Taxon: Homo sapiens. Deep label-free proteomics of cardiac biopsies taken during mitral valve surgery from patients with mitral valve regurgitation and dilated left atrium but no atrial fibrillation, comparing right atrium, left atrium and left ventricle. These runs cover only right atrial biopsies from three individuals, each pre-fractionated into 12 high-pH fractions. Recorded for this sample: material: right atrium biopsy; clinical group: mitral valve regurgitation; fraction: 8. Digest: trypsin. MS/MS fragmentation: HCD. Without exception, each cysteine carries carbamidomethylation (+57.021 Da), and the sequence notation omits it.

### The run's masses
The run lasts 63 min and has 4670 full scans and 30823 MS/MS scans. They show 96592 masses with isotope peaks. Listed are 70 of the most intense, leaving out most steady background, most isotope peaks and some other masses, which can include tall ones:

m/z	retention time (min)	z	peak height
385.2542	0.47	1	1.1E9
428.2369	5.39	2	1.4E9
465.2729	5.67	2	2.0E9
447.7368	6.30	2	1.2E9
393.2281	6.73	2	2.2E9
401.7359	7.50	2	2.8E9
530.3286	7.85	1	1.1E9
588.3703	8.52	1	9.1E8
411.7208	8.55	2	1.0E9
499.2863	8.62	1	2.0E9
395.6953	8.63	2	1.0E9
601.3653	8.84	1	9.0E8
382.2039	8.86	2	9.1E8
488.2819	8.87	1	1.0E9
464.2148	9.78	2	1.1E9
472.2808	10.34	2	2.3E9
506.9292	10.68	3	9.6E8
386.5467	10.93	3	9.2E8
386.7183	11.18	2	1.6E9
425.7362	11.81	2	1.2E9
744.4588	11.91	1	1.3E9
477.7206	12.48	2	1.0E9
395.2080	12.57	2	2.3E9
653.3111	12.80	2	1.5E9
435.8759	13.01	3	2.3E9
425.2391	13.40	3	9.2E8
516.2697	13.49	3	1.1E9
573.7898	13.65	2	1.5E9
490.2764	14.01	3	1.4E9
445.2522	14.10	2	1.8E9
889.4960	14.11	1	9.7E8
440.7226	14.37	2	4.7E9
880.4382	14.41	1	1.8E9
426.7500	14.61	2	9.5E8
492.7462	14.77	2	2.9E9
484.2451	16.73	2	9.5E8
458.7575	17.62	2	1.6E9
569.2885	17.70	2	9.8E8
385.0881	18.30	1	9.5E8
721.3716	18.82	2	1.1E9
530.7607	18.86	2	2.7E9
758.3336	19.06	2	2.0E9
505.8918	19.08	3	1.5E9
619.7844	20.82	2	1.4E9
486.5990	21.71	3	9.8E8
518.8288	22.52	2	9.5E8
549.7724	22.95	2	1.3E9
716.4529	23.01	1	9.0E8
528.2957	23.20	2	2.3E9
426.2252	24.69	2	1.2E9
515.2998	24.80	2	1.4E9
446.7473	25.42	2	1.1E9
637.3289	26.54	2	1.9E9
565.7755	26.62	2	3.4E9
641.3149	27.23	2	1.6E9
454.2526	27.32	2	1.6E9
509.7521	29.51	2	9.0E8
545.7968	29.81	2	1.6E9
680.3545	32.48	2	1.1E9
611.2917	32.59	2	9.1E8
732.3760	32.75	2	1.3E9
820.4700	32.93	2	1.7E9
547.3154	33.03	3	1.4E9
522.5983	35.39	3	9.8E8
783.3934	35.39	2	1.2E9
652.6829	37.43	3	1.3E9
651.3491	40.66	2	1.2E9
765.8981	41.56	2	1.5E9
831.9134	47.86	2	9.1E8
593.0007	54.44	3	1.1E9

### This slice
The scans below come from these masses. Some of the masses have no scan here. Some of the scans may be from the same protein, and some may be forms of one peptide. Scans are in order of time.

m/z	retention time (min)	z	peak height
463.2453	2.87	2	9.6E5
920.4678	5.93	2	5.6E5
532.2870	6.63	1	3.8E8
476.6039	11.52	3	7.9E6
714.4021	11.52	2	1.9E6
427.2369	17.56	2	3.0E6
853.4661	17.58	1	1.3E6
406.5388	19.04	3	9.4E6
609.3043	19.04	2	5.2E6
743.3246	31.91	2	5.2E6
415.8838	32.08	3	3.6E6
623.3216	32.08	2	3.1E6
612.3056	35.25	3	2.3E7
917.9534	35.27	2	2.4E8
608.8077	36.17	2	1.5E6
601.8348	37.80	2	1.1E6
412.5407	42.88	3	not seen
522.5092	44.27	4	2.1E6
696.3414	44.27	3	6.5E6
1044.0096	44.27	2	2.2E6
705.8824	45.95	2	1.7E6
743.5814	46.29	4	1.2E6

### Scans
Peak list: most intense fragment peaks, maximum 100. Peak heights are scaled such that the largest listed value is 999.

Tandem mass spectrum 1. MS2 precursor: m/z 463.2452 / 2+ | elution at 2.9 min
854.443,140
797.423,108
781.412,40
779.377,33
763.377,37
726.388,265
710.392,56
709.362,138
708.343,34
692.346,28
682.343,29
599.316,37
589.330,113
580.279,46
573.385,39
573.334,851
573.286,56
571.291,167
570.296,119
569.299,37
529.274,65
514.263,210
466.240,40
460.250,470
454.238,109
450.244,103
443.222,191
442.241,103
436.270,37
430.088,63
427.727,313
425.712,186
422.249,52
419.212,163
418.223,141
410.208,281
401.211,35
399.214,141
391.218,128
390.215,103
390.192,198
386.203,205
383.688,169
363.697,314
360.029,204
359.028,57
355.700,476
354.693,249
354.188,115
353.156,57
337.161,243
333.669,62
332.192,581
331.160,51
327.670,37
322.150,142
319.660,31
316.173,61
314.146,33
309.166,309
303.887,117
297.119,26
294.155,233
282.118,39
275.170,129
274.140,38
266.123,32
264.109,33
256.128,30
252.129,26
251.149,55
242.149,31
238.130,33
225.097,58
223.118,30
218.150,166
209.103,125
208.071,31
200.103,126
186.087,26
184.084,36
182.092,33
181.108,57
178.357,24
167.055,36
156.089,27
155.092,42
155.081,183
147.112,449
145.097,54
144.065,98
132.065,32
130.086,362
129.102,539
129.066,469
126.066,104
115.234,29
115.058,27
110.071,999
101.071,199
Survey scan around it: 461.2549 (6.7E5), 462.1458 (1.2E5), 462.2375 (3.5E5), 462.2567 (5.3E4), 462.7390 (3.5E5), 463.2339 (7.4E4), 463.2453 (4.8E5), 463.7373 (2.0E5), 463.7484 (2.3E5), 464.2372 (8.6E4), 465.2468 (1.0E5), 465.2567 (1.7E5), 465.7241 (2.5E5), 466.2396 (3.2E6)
Fragment matches: 147.112 y1, 218.150 y2, 275.170 y3, 332.192 y4, 460.250 y5, 573.334 y6, 726.388 y7, 363.697 y7++, 797.423 y8, 399.214 y8++, 854.443 y9, 427.727 y9++, 129.066 b2, 200.103 b3, 353.156 b4, 466.240 b5, 708.343 b8, 779.377 b9, 390.192 b9++, 129.102 y1-H2O, 130.086 y1-NH3, 443.222 y5-NH3, 709.362 y7-NH3, 419.212 y9-NH3++, 182.092 b3-H2O, 101.071 a2, 454.238 p-H2O++, 186.087 int QG, 225.097 int AH(ox), 242.149 int LQ, 282.118 int GAH(ox), 314.146 int QGGA, 110.071 imm. H
Candidate peptides:
#1 AGAH(ox)LQGGAK - 0.75
From: Glyceraldehyde-3-phosphate dehydrogenase (GAPDH, P04406), if the peptide is right

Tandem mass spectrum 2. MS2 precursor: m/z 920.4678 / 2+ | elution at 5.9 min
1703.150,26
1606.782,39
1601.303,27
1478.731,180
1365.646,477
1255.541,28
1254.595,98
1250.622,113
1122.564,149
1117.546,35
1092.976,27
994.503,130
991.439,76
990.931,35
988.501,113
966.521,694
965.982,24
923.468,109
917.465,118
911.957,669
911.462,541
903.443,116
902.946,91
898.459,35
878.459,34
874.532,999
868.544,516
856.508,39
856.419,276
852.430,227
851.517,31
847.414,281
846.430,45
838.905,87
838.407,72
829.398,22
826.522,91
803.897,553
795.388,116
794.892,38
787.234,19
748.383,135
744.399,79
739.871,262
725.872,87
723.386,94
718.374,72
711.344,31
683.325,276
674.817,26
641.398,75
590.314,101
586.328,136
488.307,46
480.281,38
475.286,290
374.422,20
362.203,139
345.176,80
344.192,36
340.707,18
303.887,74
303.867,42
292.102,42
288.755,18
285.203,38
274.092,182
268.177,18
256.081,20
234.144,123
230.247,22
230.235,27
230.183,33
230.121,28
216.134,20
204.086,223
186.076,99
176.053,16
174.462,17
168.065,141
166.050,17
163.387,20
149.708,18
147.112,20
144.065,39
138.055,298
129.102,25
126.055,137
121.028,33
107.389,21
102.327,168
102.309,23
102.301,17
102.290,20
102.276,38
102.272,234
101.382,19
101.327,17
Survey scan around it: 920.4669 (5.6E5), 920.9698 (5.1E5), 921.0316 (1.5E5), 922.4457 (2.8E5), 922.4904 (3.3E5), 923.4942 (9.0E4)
Fragment matches: 147.112 y1, 234.144 y2, 362.203 y3, 475.286 y4, 590.314 y5, 718.374 y6, 846.430 y7, 917.465 y8, 988.501 y9, 1117.546 y10, 1254.595 y11, 856.419 y15++, 285.203 b2, 586.328 b5, 723.386 b6, 852.430 b7, 923.468 b8, 994.503 b9, 1122.564 b10, 1250.622 b11, 1365.646 b12, 683.325 b12++, 1478.731 b13, 739.871 b13++, 1606.782 b14, 803.897 b14++, 847.414 b15++, 129.102 y1-H2O, 216.134 y2-H2O, 344.192 y3-H2O, 345.176 y3-NH3, 829.398 y7-NH3, 268.177 b2-NH3, 674.817 b12-NH3++, 794.892 b14-H2O++, 795.388 b14-NH3++, 838.407 b15-H2O++, 838.905 b15-NH3++, 911.462 p-H2O++, 911.957 p-NH3++
Candidate peptides:
#1 KRTAEHEAAQQDLQSK - 0.99
From: Kinectin (KTN1, Q86UP2)

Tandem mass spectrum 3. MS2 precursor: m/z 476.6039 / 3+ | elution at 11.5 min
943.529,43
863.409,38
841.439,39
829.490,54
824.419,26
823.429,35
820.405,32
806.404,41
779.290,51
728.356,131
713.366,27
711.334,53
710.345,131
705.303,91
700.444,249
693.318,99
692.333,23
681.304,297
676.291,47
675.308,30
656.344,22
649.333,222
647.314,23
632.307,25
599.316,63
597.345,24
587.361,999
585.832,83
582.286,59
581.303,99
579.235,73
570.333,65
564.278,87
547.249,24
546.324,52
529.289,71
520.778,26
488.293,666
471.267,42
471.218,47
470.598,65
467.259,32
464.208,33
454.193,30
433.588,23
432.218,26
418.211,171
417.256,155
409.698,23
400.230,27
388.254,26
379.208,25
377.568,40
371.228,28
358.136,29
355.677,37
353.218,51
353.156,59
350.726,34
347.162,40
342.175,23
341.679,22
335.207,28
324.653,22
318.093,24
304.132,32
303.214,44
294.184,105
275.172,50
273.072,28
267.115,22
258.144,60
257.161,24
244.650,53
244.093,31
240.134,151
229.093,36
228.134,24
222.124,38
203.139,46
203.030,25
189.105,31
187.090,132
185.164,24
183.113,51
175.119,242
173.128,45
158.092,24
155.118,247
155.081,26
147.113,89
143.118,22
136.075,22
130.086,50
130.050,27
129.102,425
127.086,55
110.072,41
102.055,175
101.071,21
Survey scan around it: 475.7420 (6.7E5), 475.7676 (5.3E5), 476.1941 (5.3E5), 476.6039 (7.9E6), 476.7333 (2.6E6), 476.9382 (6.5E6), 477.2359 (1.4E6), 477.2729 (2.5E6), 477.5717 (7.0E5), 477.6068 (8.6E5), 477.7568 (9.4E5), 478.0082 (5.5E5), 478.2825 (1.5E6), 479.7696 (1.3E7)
Fragment matches: 175.119 y1, 303.214 y2, 417.256 y3, 488.293 y4, 244.650 y4++, 587.361 y5, 294.184 y5++, 700.444 y6, 350.726 y6++, 829.490 y7, 943.529 y8, 529.289 y9++, 585.832 y10++, 433.588 y11+++, 258.144 b2, 371.228 b3, 599.316 b5, 728.356 b6, 841.439 b7, 158.092 y1-NH3, 400.230 y3-NH3, 471.267 y4-NH3, 570.333 y5-NH3, 520.778 y9-NH3++, 240.134 b2-H2O, 353.218 b3-H2O, 467.259 b4-H2O, 581.303 b5-H2O, 582.286 b5-NH3, 710.345 b6-H2O, 711.334 b6-NH3, 355.677 b6-H2O++, 823.429 b7-H2O, 824.419 b7-NH3, 102.055 a1, 470.598 p-H2O+++, 228.134 int LN, 229.093 int NN, 244.093 int NE, 342.175 int LNN, 358.136 int NNE, 471.218 int LNNE
Candidate peptides:
#1 EKLNNEIVANKR - 0.99
From: Leiomodin-3 (LMOD3, Q0VAK6)

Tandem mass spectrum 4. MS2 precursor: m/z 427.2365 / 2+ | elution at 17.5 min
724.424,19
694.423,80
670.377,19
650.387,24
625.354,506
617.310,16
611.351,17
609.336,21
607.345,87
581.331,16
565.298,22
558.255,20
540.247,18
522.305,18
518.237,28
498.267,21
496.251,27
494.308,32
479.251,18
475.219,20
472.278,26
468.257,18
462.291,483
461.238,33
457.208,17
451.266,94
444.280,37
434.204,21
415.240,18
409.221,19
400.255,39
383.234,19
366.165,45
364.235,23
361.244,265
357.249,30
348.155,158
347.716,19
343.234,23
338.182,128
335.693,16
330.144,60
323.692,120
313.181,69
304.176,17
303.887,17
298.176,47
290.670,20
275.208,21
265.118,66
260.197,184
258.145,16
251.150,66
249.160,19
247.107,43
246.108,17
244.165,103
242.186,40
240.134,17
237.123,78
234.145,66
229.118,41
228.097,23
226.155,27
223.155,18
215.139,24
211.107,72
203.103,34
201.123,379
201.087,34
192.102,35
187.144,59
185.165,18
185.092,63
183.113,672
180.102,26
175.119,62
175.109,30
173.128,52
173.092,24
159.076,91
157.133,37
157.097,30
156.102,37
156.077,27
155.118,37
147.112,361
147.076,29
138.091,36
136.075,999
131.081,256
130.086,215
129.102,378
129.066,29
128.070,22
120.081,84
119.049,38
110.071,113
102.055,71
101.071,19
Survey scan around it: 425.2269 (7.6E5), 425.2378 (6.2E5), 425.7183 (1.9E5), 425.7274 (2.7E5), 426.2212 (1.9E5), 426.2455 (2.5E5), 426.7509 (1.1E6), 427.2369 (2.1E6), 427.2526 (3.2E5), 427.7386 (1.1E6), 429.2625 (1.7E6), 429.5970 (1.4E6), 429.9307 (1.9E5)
Fragment matches: 147.112 y1, 260.197 y2, 361.244 y3, 462.291 y4, 625.354 y5, 313.181 y5++, 724.424 y6, 229.118 b2, 129.102 y1-H2O, 130.086 y1-NH3, 242.186 y2-H2O, 343.234 y3-H2O, 444.280 y4-H2O, 607.345 y5-H2O, 304.176 y5-H2O++, 211.107 b2-H2O, 475.219 b4-H2O, 102.055 a1, 201.123 a2, 175.109 int TT-CO, 185.092 int TT-H2O, 187.144 int TL-CO, 203.103 int TT, 215.139 int TL, 237.123 int YT-CO, 247.107 int YT-H2O, 265.118 int YT, 348.155 int YTT-H2O, 366.165 int YTT, 479.251 int YTTL, 136.075 imm. Y
Candidate peptides:
#1 EVYTTLK - 0.99
From: Tyrosine 3-monooxygenase (TH, P07101)
Likely also present: SASLHLPK/2 at m/z 426.75, with 159.076 b2, 244.165 y2, 246.108 b3, 357.249 y3, 494.308 y4, 496.251 b5, 609.336 b6, 694.423 y6

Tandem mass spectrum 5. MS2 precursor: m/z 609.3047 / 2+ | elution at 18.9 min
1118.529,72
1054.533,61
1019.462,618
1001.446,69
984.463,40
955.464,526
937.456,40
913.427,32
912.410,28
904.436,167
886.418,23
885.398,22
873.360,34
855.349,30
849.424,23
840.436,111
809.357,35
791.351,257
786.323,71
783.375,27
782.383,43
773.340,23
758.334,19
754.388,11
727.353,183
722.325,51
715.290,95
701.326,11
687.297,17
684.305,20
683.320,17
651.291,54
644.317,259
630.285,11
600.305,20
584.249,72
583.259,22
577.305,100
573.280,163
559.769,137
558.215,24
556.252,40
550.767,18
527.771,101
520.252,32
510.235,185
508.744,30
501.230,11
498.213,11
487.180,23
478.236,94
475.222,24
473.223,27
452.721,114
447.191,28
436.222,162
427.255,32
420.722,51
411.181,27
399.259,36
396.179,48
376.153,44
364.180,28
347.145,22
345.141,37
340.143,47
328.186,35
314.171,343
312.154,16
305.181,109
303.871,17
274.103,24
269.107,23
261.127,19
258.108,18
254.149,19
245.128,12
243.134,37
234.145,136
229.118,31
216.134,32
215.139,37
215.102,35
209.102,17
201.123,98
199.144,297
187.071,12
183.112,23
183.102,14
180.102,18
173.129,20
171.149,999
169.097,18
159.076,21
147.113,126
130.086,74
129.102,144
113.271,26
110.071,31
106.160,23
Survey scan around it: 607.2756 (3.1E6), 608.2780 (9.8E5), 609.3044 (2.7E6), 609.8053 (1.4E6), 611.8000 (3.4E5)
Fragment matches: 147.113 y1, 234.145 y2, 305.181 y3, 436.222 y4, 573.280 y5, 644.317 y6, 791.351 y7, 396.179 y7++, 904.436 y8, 452.721 y8++, 1019.462 y9, 510.235 y9++, 1118.529 y10, 559.769 y10++, 199.144 b2, 314.171 b3, 427.255 b4, 782.383 b7, 913.427 b8, 984.463 b9, 129.102 y1-H2O, 130.086 y1-NH3, 216.134 y2-H2O, 556.252 y5-NH3, 727.353 y7-CH4SO, 773.340 y7-H2O, 364.180 y7-CH4SO++, 840.436 y8-CH4SO, 886.418 y8-H2O, 420.722 y8-CH4SO++, 955.464 y9-CH4SO, 1001.446 y9-H2O, 478.236 y9-CH4SO++, 501.230 y9-H2O++, 1054.533 y10-CH4SO, 527.771 y10-CH4SO++, 550.767 y10-H2O++, 849.424 b8-CH4SO, 171.149 a2, 399.259 a4, 754.388 a7, 577.305 p-CH4SO++, 159.076 int AS, 201.123 int DL-CO, 209.102 int AH, 215.102 int VD, 229.118 int DL, 261.127 int LM(ox), 269.107 int HM, 328.186 int VDL, 340.143 int AHM, 376.153 int DLM(ox), 411.181 int AHMA, 447.191 int DLM(ox)A, 475.222 int VDLM(ox), 487.180 int M(ox)AHM, 110.071 imm. H
Candidate peptides:
#1 VVDLM(ox)AHMASK - 0.99
From: Glyceraldehyde-3-phosphate dehydrogenase (GAPDH, P04406)

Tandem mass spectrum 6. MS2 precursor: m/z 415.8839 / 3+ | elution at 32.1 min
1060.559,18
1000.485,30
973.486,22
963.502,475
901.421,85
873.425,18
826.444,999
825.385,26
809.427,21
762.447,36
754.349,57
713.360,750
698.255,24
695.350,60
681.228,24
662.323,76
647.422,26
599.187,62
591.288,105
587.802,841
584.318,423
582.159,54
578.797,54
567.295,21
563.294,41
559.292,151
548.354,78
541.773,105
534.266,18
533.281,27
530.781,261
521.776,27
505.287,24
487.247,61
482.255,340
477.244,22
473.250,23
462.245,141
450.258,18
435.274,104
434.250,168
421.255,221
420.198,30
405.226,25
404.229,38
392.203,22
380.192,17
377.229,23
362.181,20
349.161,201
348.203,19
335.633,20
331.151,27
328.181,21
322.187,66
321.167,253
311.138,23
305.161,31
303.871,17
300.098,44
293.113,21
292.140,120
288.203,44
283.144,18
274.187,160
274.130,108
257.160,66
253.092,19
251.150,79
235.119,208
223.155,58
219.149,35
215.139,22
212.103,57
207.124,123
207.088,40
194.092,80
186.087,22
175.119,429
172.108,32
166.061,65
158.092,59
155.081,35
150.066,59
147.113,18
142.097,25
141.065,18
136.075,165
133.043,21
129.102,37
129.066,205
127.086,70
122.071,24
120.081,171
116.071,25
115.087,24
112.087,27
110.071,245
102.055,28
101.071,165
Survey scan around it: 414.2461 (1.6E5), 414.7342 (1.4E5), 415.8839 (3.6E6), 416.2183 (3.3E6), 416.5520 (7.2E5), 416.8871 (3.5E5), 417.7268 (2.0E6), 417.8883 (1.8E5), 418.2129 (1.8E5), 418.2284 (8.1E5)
Fragment matches: 175.119 y1, 274.187 y2, 421.255 y3, 584.318 y4, 713.360 y5, 826.444 y6, 963.502 y7, 482.255 y7++, 1060.559 y8, 530.781 y8++, 559.292 y9++, 587.802 y10++, 129.066 b2, 186.087 b3, 420.198 b5, 533.281 b6, 662.323 b7, 825.385 b8, 257.160 y2-NH3, 404.229 y3-NH3, 567.295 y4-NH3, 695.350 y5-H2O, 473.250 y7-H2O++, 521.776 y8-H2O++, 578.797 y10-H2O++, 101.071 a2, 158.092 a3, 392.203 a5, 505.287 a6, 127.086 int GP-CO, 155.081 int GP, 207.124 int PH-CO, 212.103 int GGP, 223.155 int HL-CO, 235.119 int PH, 251.150 int HL, 283.144 int YF-CO, 292.140 int GPH, 293.113 int EY, 311.138 int YF, 348.203 int PHL, 349.161 int GGPH, 362.181 int HLE-H2O, 380.192 int HLE, 405.226 int GPHL, 477.244 int PHLE, 102.055 imm. E, 110.071 imm. H, 112.087 imm. R-NH3, 120.081 imm. F, 136.075 imm. Y
Candidate peptides:
#1 AGGPHLEYFVR - 0.99
From: Tyrosine 3-monooxygenase (TH, P07101)

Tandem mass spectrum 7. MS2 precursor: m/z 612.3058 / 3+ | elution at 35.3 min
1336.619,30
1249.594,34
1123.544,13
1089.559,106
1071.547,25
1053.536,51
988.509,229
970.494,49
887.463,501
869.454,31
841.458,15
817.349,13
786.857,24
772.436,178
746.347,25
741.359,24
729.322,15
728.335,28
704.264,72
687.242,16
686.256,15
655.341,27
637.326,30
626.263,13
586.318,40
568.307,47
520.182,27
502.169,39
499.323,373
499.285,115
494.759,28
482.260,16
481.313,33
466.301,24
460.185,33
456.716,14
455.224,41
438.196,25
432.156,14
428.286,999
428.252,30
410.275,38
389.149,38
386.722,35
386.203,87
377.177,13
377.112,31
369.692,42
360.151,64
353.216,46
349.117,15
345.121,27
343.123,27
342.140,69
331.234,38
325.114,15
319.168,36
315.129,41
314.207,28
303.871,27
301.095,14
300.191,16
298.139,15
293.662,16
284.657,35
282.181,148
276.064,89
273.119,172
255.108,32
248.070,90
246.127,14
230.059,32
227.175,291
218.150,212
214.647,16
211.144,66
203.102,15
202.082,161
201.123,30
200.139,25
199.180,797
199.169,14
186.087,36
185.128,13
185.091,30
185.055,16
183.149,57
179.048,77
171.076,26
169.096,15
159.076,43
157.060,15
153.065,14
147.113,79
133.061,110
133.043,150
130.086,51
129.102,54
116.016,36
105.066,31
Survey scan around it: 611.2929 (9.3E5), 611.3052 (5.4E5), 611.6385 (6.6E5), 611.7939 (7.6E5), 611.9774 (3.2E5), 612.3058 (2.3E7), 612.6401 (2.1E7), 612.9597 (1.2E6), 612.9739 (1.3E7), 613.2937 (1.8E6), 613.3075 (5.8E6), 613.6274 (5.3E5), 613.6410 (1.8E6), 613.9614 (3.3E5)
Fragment matches: 147.113 y1, 218.150 y2, 331.234 y3, 428.286 y4, 214.647 y4++, 499.323 y5, 772.436 y7, 386.722 y7++, 887.463 y8, 988.509 y9, 494.759 y9++, 1089.559 y10, 1249.594 y11, 1336.619 y12, 227.175 b2, 314.207 b3, 428.252 b4, 499.285 b5, 586.318 b6, 746.347 b7, 129.102 y1-H2O, 130.086 y1-NH3, 200.139 y2-H2O, 201.123 y2-NH3, 410.275 y4-H2O, 970.494 y9-H2O, 1071.547 y10-H2O, 482.260 b5-NH3, 568.307 b6-H2O, 728.335 b7-H2O, 729.322 b7-NH3, 199.180 a2, 159.076 int AS, 169.096 int AP, 183.149 int PL-CO, 185.091 int TT-H2O, 185.128 int LA, 186.087 int NA, 202.082 int SN, 203.102 int TT, 211.144 int PL, 230.059 int SC-H2O, 248.070 int SC, 255.108 int SNA-H2O, 273.119 int SNA, 276.064 int N(deam)C, 282.181 int LAP, 349.117 int SCT, 353.216 int APLA, 360.151 int SNAS, 377.112 int TN(deam)C, 386.203 int ISNA, 389.149 int N(deam)CL, 460.185 int N(deam)CLA, 133.043 imm. C(cam)
Candidate peptides:
#1 IISNASCTTN(deam)CLAPLAK - 0.99
From: Glyceraldehyde-3-phosphate dehydrogenase (GAPDH, P04406)

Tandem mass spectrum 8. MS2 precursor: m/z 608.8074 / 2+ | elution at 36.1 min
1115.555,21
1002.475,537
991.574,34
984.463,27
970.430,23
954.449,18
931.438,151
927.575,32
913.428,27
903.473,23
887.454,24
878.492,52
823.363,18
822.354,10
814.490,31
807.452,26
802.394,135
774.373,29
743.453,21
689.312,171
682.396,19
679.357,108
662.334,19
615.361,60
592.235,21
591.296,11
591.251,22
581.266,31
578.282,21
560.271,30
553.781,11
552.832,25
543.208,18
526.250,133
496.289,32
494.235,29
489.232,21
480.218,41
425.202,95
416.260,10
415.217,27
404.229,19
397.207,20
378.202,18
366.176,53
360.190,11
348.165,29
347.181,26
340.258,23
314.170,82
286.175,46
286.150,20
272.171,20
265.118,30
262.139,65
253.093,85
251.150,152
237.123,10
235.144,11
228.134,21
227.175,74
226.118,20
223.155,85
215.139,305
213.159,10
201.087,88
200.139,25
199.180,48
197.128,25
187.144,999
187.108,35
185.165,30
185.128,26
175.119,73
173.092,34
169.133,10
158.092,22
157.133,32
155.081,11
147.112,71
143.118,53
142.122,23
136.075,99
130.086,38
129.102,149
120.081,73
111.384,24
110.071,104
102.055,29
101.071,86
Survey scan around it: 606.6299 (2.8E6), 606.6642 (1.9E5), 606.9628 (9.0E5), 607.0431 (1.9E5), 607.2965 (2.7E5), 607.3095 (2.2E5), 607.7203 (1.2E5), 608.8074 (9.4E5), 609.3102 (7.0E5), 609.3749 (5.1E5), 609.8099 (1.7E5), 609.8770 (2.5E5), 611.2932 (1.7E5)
Fragment matches: 147.112 y1, 262.139 y2, 425.202 y3, 526.250 y4, 689.312 y5, 802.394 y6, 931.438 y7, 1002.475 y8, 1115.555 y9, 215.139 b2, 286.175 b3, 415.217 b4, 129.102 y1-H2O, 130.086 y1-NH3, 913.428 y7-H2O, 984.463 y8-H2O, 197.128 b2-H2O, 397.207 b4-H2O, 187.144 a2, 157.133 int LA-CO, 173.092 int AE-CO, 185.128 int LA, 201.087 int AE, 237.123 int YT-CO, 265.118 int YT, 314.170 int LAE, 360.190 int LYT-H2O, 378.202 int LYT, 543.208 int YTYD, 102.055 imm. E, 136.075 imm. Y
Candidate peptides:
#1 TLAELYTYDK - 0.99
From: Vacuolar protein sorting-associated protein 41 homolog (VPS41, P49754)

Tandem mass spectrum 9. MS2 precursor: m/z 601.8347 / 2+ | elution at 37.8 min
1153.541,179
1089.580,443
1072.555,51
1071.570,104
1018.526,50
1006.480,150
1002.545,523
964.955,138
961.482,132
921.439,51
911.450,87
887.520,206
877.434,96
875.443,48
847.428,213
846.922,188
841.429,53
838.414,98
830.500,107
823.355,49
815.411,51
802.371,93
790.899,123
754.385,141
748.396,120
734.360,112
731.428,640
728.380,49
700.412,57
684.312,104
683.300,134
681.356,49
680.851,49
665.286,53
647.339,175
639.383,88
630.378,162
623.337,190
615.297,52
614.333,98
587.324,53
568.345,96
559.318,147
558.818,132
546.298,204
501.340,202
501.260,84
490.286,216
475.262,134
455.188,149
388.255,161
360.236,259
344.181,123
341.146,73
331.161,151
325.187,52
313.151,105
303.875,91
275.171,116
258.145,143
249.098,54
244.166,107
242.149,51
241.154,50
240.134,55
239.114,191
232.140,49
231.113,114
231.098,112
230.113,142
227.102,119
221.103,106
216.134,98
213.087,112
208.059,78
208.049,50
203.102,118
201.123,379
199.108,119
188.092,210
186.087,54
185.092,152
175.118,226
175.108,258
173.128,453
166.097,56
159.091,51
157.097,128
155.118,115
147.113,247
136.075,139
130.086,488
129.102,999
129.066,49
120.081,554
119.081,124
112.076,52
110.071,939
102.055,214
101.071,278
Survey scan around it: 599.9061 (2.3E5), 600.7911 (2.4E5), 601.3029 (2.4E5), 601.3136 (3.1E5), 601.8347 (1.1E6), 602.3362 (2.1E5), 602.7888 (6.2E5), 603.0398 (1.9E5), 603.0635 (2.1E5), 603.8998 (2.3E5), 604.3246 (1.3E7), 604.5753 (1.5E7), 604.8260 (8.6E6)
Fragment matches: 147.113 y1, 275.171 y2, 388.255 y3, 501.340 y4, 630.378 y5, 731.428 y6, 830.500 y7, 887.520 y8, 1002.545 y9, 1089.580 y10, 201.123 b2, 815.411 b8, 129.102 y1-H2O, 130.086 y1-NH3, 258.145 y2-NH3, 1071.570 y10-H2O, 1072.555 y10-NH3, 173.128 a2, 344.181 int TEI, 101.071 imm. Q, 102.055 imm. E
Candidate peptides:
#1 LSN(deam)GVTEILQK - 0.99
From: Vacuolar protein sorting-associated protein 41 homolog (VPS41, P49754)

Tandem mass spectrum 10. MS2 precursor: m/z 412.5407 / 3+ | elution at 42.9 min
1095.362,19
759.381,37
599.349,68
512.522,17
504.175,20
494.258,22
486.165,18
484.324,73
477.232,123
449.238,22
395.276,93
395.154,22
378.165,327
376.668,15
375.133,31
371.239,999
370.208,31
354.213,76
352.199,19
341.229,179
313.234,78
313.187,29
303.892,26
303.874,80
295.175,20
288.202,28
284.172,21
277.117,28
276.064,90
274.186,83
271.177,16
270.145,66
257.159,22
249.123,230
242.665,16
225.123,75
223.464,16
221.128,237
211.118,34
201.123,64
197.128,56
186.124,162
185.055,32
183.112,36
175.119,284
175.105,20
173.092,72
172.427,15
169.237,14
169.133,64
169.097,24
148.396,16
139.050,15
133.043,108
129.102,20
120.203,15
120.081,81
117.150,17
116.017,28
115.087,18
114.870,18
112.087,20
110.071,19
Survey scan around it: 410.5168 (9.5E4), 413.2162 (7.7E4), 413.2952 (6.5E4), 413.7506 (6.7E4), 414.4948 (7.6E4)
Fragment matches: 175.119 y1, 274.186 y2, 371.239 y3, 186.124 y3++, 484.324 y4, 242.665 y4++, 599.349 y5, 759.381 y6, 249.123 b2, 378.165 b3, 477.232 b4, 257.159 y2-NH3, 354.213 y3-NH3, 221.128 a2, 449.238 a4, 169.133 int PV-CO, 197.128 int PV, 276.064 int CD, 277.117 int FE, 375.133 int VCD, 504.175 int EVCD, 112.087 imm. R-NH3, 120.081 imm. F, 133.043 imm. C(cam)
Candidate peptides:
#1 TFEVCDLPVR - 0.99
From: Coatomer subunit beta' (COPB2, P35606)

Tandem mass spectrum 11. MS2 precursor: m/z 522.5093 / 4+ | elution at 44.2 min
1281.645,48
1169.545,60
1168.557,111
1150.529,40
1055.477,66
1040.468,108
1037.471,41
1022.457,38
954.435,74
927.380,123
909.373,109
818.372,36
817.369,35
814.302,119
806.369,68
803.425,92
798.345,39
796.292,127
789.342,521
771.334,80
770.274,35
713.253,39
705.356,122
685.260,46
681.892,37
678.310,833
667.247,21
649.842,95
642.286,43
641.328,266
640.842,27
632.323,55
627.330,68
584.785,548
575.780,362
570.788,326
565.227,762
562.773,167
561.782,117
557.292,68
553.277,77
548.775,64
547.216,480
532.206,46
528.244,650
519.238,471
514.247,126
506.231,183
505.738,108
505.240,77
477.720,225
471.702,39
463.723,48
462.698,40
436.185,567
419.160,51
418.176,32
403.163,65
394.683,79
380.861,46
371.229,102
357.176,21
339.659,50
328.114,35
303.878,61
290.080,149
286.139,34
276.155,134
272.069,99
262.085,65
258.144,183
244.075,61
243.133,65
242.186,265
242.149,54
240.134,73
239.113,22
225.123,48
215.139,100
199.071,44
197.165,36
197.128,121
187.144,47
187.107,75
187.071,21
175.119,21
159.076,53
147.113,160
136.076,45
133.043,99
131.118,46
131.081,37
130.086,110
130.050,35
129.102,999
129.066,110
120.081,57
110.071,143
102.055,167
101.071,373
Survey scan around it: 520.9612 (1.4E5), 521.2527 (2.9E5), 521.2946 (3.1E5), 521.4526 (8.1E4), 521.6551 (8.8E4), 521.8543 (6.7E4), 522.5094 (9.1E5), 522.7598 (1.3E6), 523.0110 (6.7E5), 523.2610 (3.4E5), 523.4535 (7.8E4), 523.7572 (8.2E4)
Fragment matches: 147.113 y1, 276.155 y2, 436.185 y3, 565.227 y4, 678.310 y5, 339.659 y5++, 806.369 y6, 242.186 b2, 371.229 b3, 557.292 b5, 817.369 b7, 954.435 b8, 477.720 b8++, 1055.477 b9, 528.244 b9++, 1168.557 b10, 584.785 b10++, 1281.645 b11, 641.328 b11++, 705.356 b12++, 129.102 y1-H2O, 130.086 y1-NH3, 258.144 y2-H2O, 418.176 y3-H2O, 419.160 y3-NH3, 547.216 y4-H2O, 789.342 y6-NH3, 394.683 y6-H2O++, 1037.471 b9-H2O, 519.238 b9-H2O++, 575.780 b10-H2O++, 632.323 b11-H2O++, 159.076 int AD-CO, 187.071 int AD, 187.144 int TL-CO, 197.128 int TL-H2O, 215.139 int TL, 225.123 int LE-H2O, 239.113 int HT, 242.149 int LQ, 243.133 int LE, 262.085 int EC-CO, 272.069 int EC-H2O, 290.080 int EC, 403.163 int LEC, 532.206 int LECE, 101.071 imm. Q, 102.055 imm. E, 110.071 imm. H, 133.043 imm. C(cam), 818.372 b7 isotope
Candidate peptides:
#1 LKEADEMHTLLQLECEK - 0.99
From: Kinectin (KTN1, Q86UP2)

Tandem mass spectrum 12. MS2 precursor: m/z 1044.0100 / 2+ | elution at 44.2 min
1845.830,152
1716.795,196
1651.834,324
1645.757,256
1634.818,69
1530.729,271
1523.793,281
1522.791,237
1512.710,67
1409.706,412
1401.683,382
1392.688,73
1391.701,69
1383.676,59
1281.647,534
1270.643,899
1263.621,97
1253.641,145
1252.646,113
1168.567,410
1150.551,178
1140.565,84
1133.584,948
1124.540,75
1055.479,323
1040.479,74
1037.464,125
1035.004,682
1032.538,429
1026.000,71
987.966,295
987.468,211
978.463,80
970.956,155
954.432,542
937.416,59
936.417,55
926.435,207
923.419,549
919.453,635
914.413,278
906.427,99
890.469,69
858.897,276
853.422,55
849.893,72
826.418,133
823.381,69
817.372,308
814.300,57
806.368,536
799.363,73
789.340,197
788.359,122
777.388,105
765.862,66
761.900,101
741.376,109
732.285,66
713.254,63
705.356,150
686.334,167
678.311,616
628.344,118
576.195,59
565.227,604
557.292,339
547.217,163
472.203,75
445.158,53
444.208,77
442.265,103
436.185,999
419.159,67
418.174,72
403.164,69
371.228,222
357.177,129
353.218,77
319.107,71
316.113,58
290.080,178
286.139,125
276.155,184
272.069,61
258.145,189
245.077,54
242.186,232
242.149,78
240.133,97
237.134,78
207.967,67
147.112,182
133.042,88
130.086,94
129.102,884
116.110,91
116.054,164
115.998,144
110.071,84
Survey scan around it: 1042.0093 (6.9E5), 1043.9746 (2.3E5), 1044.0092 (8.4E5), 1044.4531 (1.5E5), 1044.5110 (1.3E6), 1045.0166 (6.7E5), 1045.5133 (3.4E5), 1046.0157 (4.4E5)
The same neutral mass as scan 11, at another charge and at about the same time. Recurring here: scan 11's b11, b12++, y1, y2, y3, y4, y5 and y6.
Fragment matches: 147.112 y1, 276.155 y2, 436.185 y3, 565.227 y4, 678.311 y5, 806.368 y6, 919.453 y7, 1032.538 y8, 1133.584 y9, 1270.643 y10, 1401.683 y11, 1530.729 y12, 765.862 y12++, 1645.757 y13, 823.381 y13++, 1716.795 y14, 858.897 y14++, 1845.830 y15, 923.419 y15++, 987.468 y16++, 242.186 b2, 371.228 b3, 442.265 b4, 557.292 b5, 686.334 b6, 817.372 b7, 954.432 b8, 1055.479 b9, 1168.567 b10, 1281.647 b11, 1409.706 b12, 705.356 b12++, 1522.791 b13, 761.900 b13++, 1651.834 b14, 826.418 b14++, 906.427 b15++, 970.956 b16++, 129.102 y1-H2O, 130.086 y1-NH3, 258.145 y2-H2O, 418.174 y3-H2O, 419.159 y3-NH3, 547.217 y4-H2O, 788.359 y6-H2O, 789.340 y6-NH3, 1383.676 y11-H2O, 1512.710 y12-H2O, 849.893 y14-H2O++, 914.413 y15-H2O++, 978.463 y16-H2O++, 353.218 b3-H2O, 799.363 b7-H2O, 936.417 b8-H2O, 1037.464 b9-H2O, 1150.551 b10-H2O, 1391.701 b12-H2O, 1392.688 b12-NH3, 1634.818 b14-NH3, 926.435 a8, 1140.565 a10, 1035.004 p-H2O++, 242.149 int LQ, 245.077 int DE, 272.069 int EC-H2O, 290.080 int EC, 316.113 int EAD, 403.164 int LEC, 444.208 int KEAD, 445.158 int EADE, 110.071 imm. H, 133.042 imm. C(cam), 937.416 b8-H2O isotope, 987.966 y16++ isotope, 1523.793 b13 isotope
Candidate peptides:
#1 LKEADEMHTLLQLECEK - 0.99
From: Kinectin (KTN1, Q86UP2)

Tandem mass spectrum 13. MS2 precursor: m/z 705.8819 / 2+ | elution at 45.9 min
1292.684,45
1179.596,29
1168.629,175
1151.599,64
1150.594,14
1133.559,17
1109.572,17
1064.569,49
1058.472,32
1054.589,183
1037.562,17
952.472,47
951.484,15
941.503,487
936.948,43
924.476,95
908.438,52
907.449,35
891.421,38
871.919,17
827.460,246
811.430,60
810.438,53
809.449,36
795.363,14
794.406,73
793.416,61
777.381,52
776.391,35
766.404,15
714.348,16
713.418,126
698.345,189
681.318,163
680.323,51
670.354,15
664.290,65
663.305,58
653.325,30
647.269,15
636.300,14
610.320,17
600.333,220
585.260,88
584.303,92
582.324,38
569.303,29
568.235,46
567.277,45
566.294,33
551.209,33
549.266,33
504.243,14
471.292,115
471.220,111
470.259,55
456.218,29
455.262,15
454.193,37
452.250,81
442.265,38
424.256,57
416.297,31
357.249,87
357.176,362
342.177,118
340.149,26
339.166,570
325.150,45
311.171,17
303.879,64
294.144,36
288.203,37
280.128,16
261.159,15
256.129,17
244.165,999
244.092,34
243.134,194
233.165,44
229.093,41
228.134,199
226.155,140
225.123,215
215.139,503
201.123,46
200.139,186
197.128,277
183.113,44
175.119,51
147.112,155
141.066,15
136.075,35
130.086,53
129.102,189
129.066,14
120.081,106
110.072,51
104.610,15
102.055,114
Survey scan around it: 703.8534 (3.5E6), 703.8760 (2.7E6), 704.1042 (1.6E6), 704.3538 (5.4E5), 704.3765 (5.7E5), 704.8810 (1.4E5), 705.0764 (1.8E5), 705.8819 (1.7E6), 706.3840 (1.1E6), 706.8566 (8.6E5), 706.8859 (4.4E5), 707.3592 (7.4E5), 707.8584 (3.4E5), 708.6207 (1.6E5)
Fragment matches: 147.112 y1, 244.165 y2, 357.249 y3, 471.292 y4, 600.333 y5, 713.418 y6, 827.460 y7, 941.503 y8, 1054.589 y9, 1168.629 y10, 243.134 b2, 357.176 b3, 470.259 b4, 584.303 b5, 698.345 b6, 811.430 b7, 129.102 y1-H2O, 130.086 y1-NH3, 226.155 y2-H2O, 582.324 y5-H2O, 809.449 y7-H2O, 810.438 y7-NH3, 924.476 y8-NH3, 1037.562 y9-NH3, 1151.599 y10-NH3, 225.123 b2-H2O, 339.166 b3-H2O, 340.149 b3-NH3, 452.250 b4-H2O, 566.294 b5-H2O, 567.277 b5-NH3, 681.318 b6-NH3, 793.416 b7-H2O, 794.406 b7-NH3, 102.055 a1, 215.139 a2, 442.265 a4, 670.354 a6, 200.139 int LN-CO, 228.134 int LN, 229.093 int NN, 244.092 int EN, 342.177 int NLN, 455.262 int LNLN, 456.218 int NLNN, 471.220 int NNIE
Candidate peptides:
#1 ELNLNNIENIPK - 0.99
From: Leiomodin-3 (LMOD3, Q0VAK6)

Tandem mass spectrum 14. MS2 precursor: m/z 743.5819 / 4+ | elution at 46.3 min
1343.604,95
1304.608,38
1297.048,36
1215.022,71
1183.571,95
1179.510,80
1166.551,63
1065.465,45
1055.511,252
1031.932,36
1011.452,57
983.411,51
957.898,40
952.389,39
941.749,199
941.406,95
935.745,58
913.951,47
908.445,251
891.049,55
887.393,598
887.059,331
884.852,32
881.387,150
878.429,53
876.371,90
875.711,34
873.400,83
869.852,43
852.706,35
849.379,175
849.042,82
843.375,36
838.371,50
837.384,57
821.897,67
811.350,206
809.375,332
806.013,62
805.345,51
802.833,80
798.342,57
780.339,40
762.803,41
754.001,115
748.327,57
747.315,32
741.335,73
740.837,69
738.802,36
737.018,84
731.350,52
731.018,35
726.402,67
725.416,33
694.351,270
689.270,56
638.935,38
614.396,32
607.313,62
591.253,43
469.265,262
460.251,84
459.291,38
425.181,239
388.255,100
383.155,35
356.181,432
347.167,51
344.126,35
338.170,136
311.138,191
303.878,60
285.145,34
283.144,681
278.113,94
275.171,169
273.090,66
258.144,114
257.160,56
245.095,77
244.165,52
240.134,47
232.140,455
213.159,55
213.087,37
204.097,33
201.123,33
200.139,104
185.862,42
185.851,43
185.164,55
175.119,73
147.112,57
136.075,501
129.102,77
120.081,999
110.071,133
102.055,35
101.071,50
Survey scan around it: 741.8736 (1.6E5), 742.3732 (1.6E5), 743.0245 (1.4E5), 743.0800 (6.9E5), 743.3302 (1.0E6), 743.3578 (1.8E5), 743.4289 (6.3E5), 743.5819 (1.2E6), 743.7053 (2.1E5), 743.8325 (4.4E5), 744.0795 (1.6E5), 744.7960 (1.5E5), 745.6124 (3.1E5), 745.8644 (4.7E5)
Fragment matches: 175.119 y1, 232.140 y2, 347.167 y3, 460.251 y4, 607.313 y5, 694.351 y6, 809.375 y7, 908.445 y8, 1055.511 y9, 1183.571 y10, 1343.604 y11, 740.837 y12++, 798.342 y13++, 754.001 y19+++, 811.350 y21+++, 849.042 y22+++, 887.059 y23+++, 941.406 y24+++, 311.138 b2, 425.181 b3, 838.371 b7, 957.898 b16++, 638.935 b16+++, 1166.551 y10-NH3, 805.345 b14-NH3++, 283.144 a2, 278.113 int YN, 101.071 imm. Q, 102.055 imm. E, 110.071 imm. H, 120.081 imm. F, 136.075 imm. Y, 741.335 y12++ isotope, 849.379 y22+++ isotope, 887.393 y23+++ isotope
Candidate peptides:
#1 FYNIGDQRGHGEDHCQFVDSFLDGR isolated at M+2 - 0.99
From: Target of Nesh-SH3 (ABI3BP, Q7Z7G0)

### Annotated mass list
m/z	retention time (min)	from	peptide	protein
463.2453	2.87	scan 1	AGAH(ox)LQGGAK (uncertain)	GAPDH, if the peptide is right
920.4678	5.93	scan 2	KRTAEHEAAQQDLQSK	KTN1
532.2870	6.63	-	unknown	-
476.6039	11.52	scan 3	EKLNNEIVANKR	LMOD3
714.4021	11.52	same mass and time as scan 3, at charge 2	EKLNNEIVANKR	LMOD3
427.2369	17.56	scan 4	EVYTTLK	TH
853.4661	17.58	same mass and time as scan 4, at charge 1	EVYTTLK	TH
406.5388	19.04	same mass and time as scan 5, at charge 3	VVDLM(ox)AHMASK	GAPDH
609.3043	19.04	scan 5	VVDLM(ox)AHMASK	GAPDH
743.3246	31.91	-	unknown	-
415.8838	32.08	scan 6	AGGPHLEYFVR	TH
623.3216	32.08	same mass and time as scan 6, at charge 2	AGGPHLEYFVR	TH
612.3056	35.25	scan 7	IISNASCTTN(deam)CLAPLAK	GAPDH
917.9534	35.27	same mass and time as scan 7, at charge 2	IISNASCTTN(deam)CLAPLAK	GAPDH
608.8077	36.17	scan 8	TLAELYTYDK	VPS41
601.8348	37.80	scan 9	LSN(deam)GVTEILQK	VPS41
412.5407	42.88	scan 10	TFEVCDLPVR	COPB2
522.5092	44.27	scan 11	LKEADEMHTLLQLECEK	KTN1
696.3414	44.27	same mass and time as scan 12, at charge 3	LKEADEMHTLLQLECEK	KTN1
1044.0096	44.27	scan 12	LKEADEMHTLLQLECEK	KTN1
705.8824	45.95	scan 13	ELNLNNIENIPK	LMOD3
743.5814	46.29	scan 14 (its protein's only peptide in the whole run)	FYNIGDQRGHGEDHCQFVDSFLDGR isolated at M+2	ABI3BP (rests on one peptide)

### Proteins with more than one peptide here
- Scans 2, 11 and 12: 2 peptides of Kinectin (KTN1, Q86UP2). These scans cover residues 506-521 and 1122-1138 of its 1357 residues.
- Scans 3 and 13: 2 peptides of Leiomodin-3 (LMOD3, Q0VAK6). These scans cover residues 121-132 and 257-268 of its 560 residues.
- Scans 4 and 6: 2 peptides of Tyrosine 3-monooxygenase (TH, P07101). These scans cover residues 154-164 and 265-271 of its 528 residues.
- Scans 5 and 7: 2 peptides of Glyceraldehyde-3-phosphate dehydrogenase (GAPDH, P04406). These scans cover residues 146-162 and 324-334 of its 335 residues. Scan 1 may belong here too.
- Scans 8 and 9: 2 peptides of Vacuolar protein sorting-associated protein 41 homolog (VPS41, P49754). These scans cover residues 35-45 and 513-522 of its 854 residues.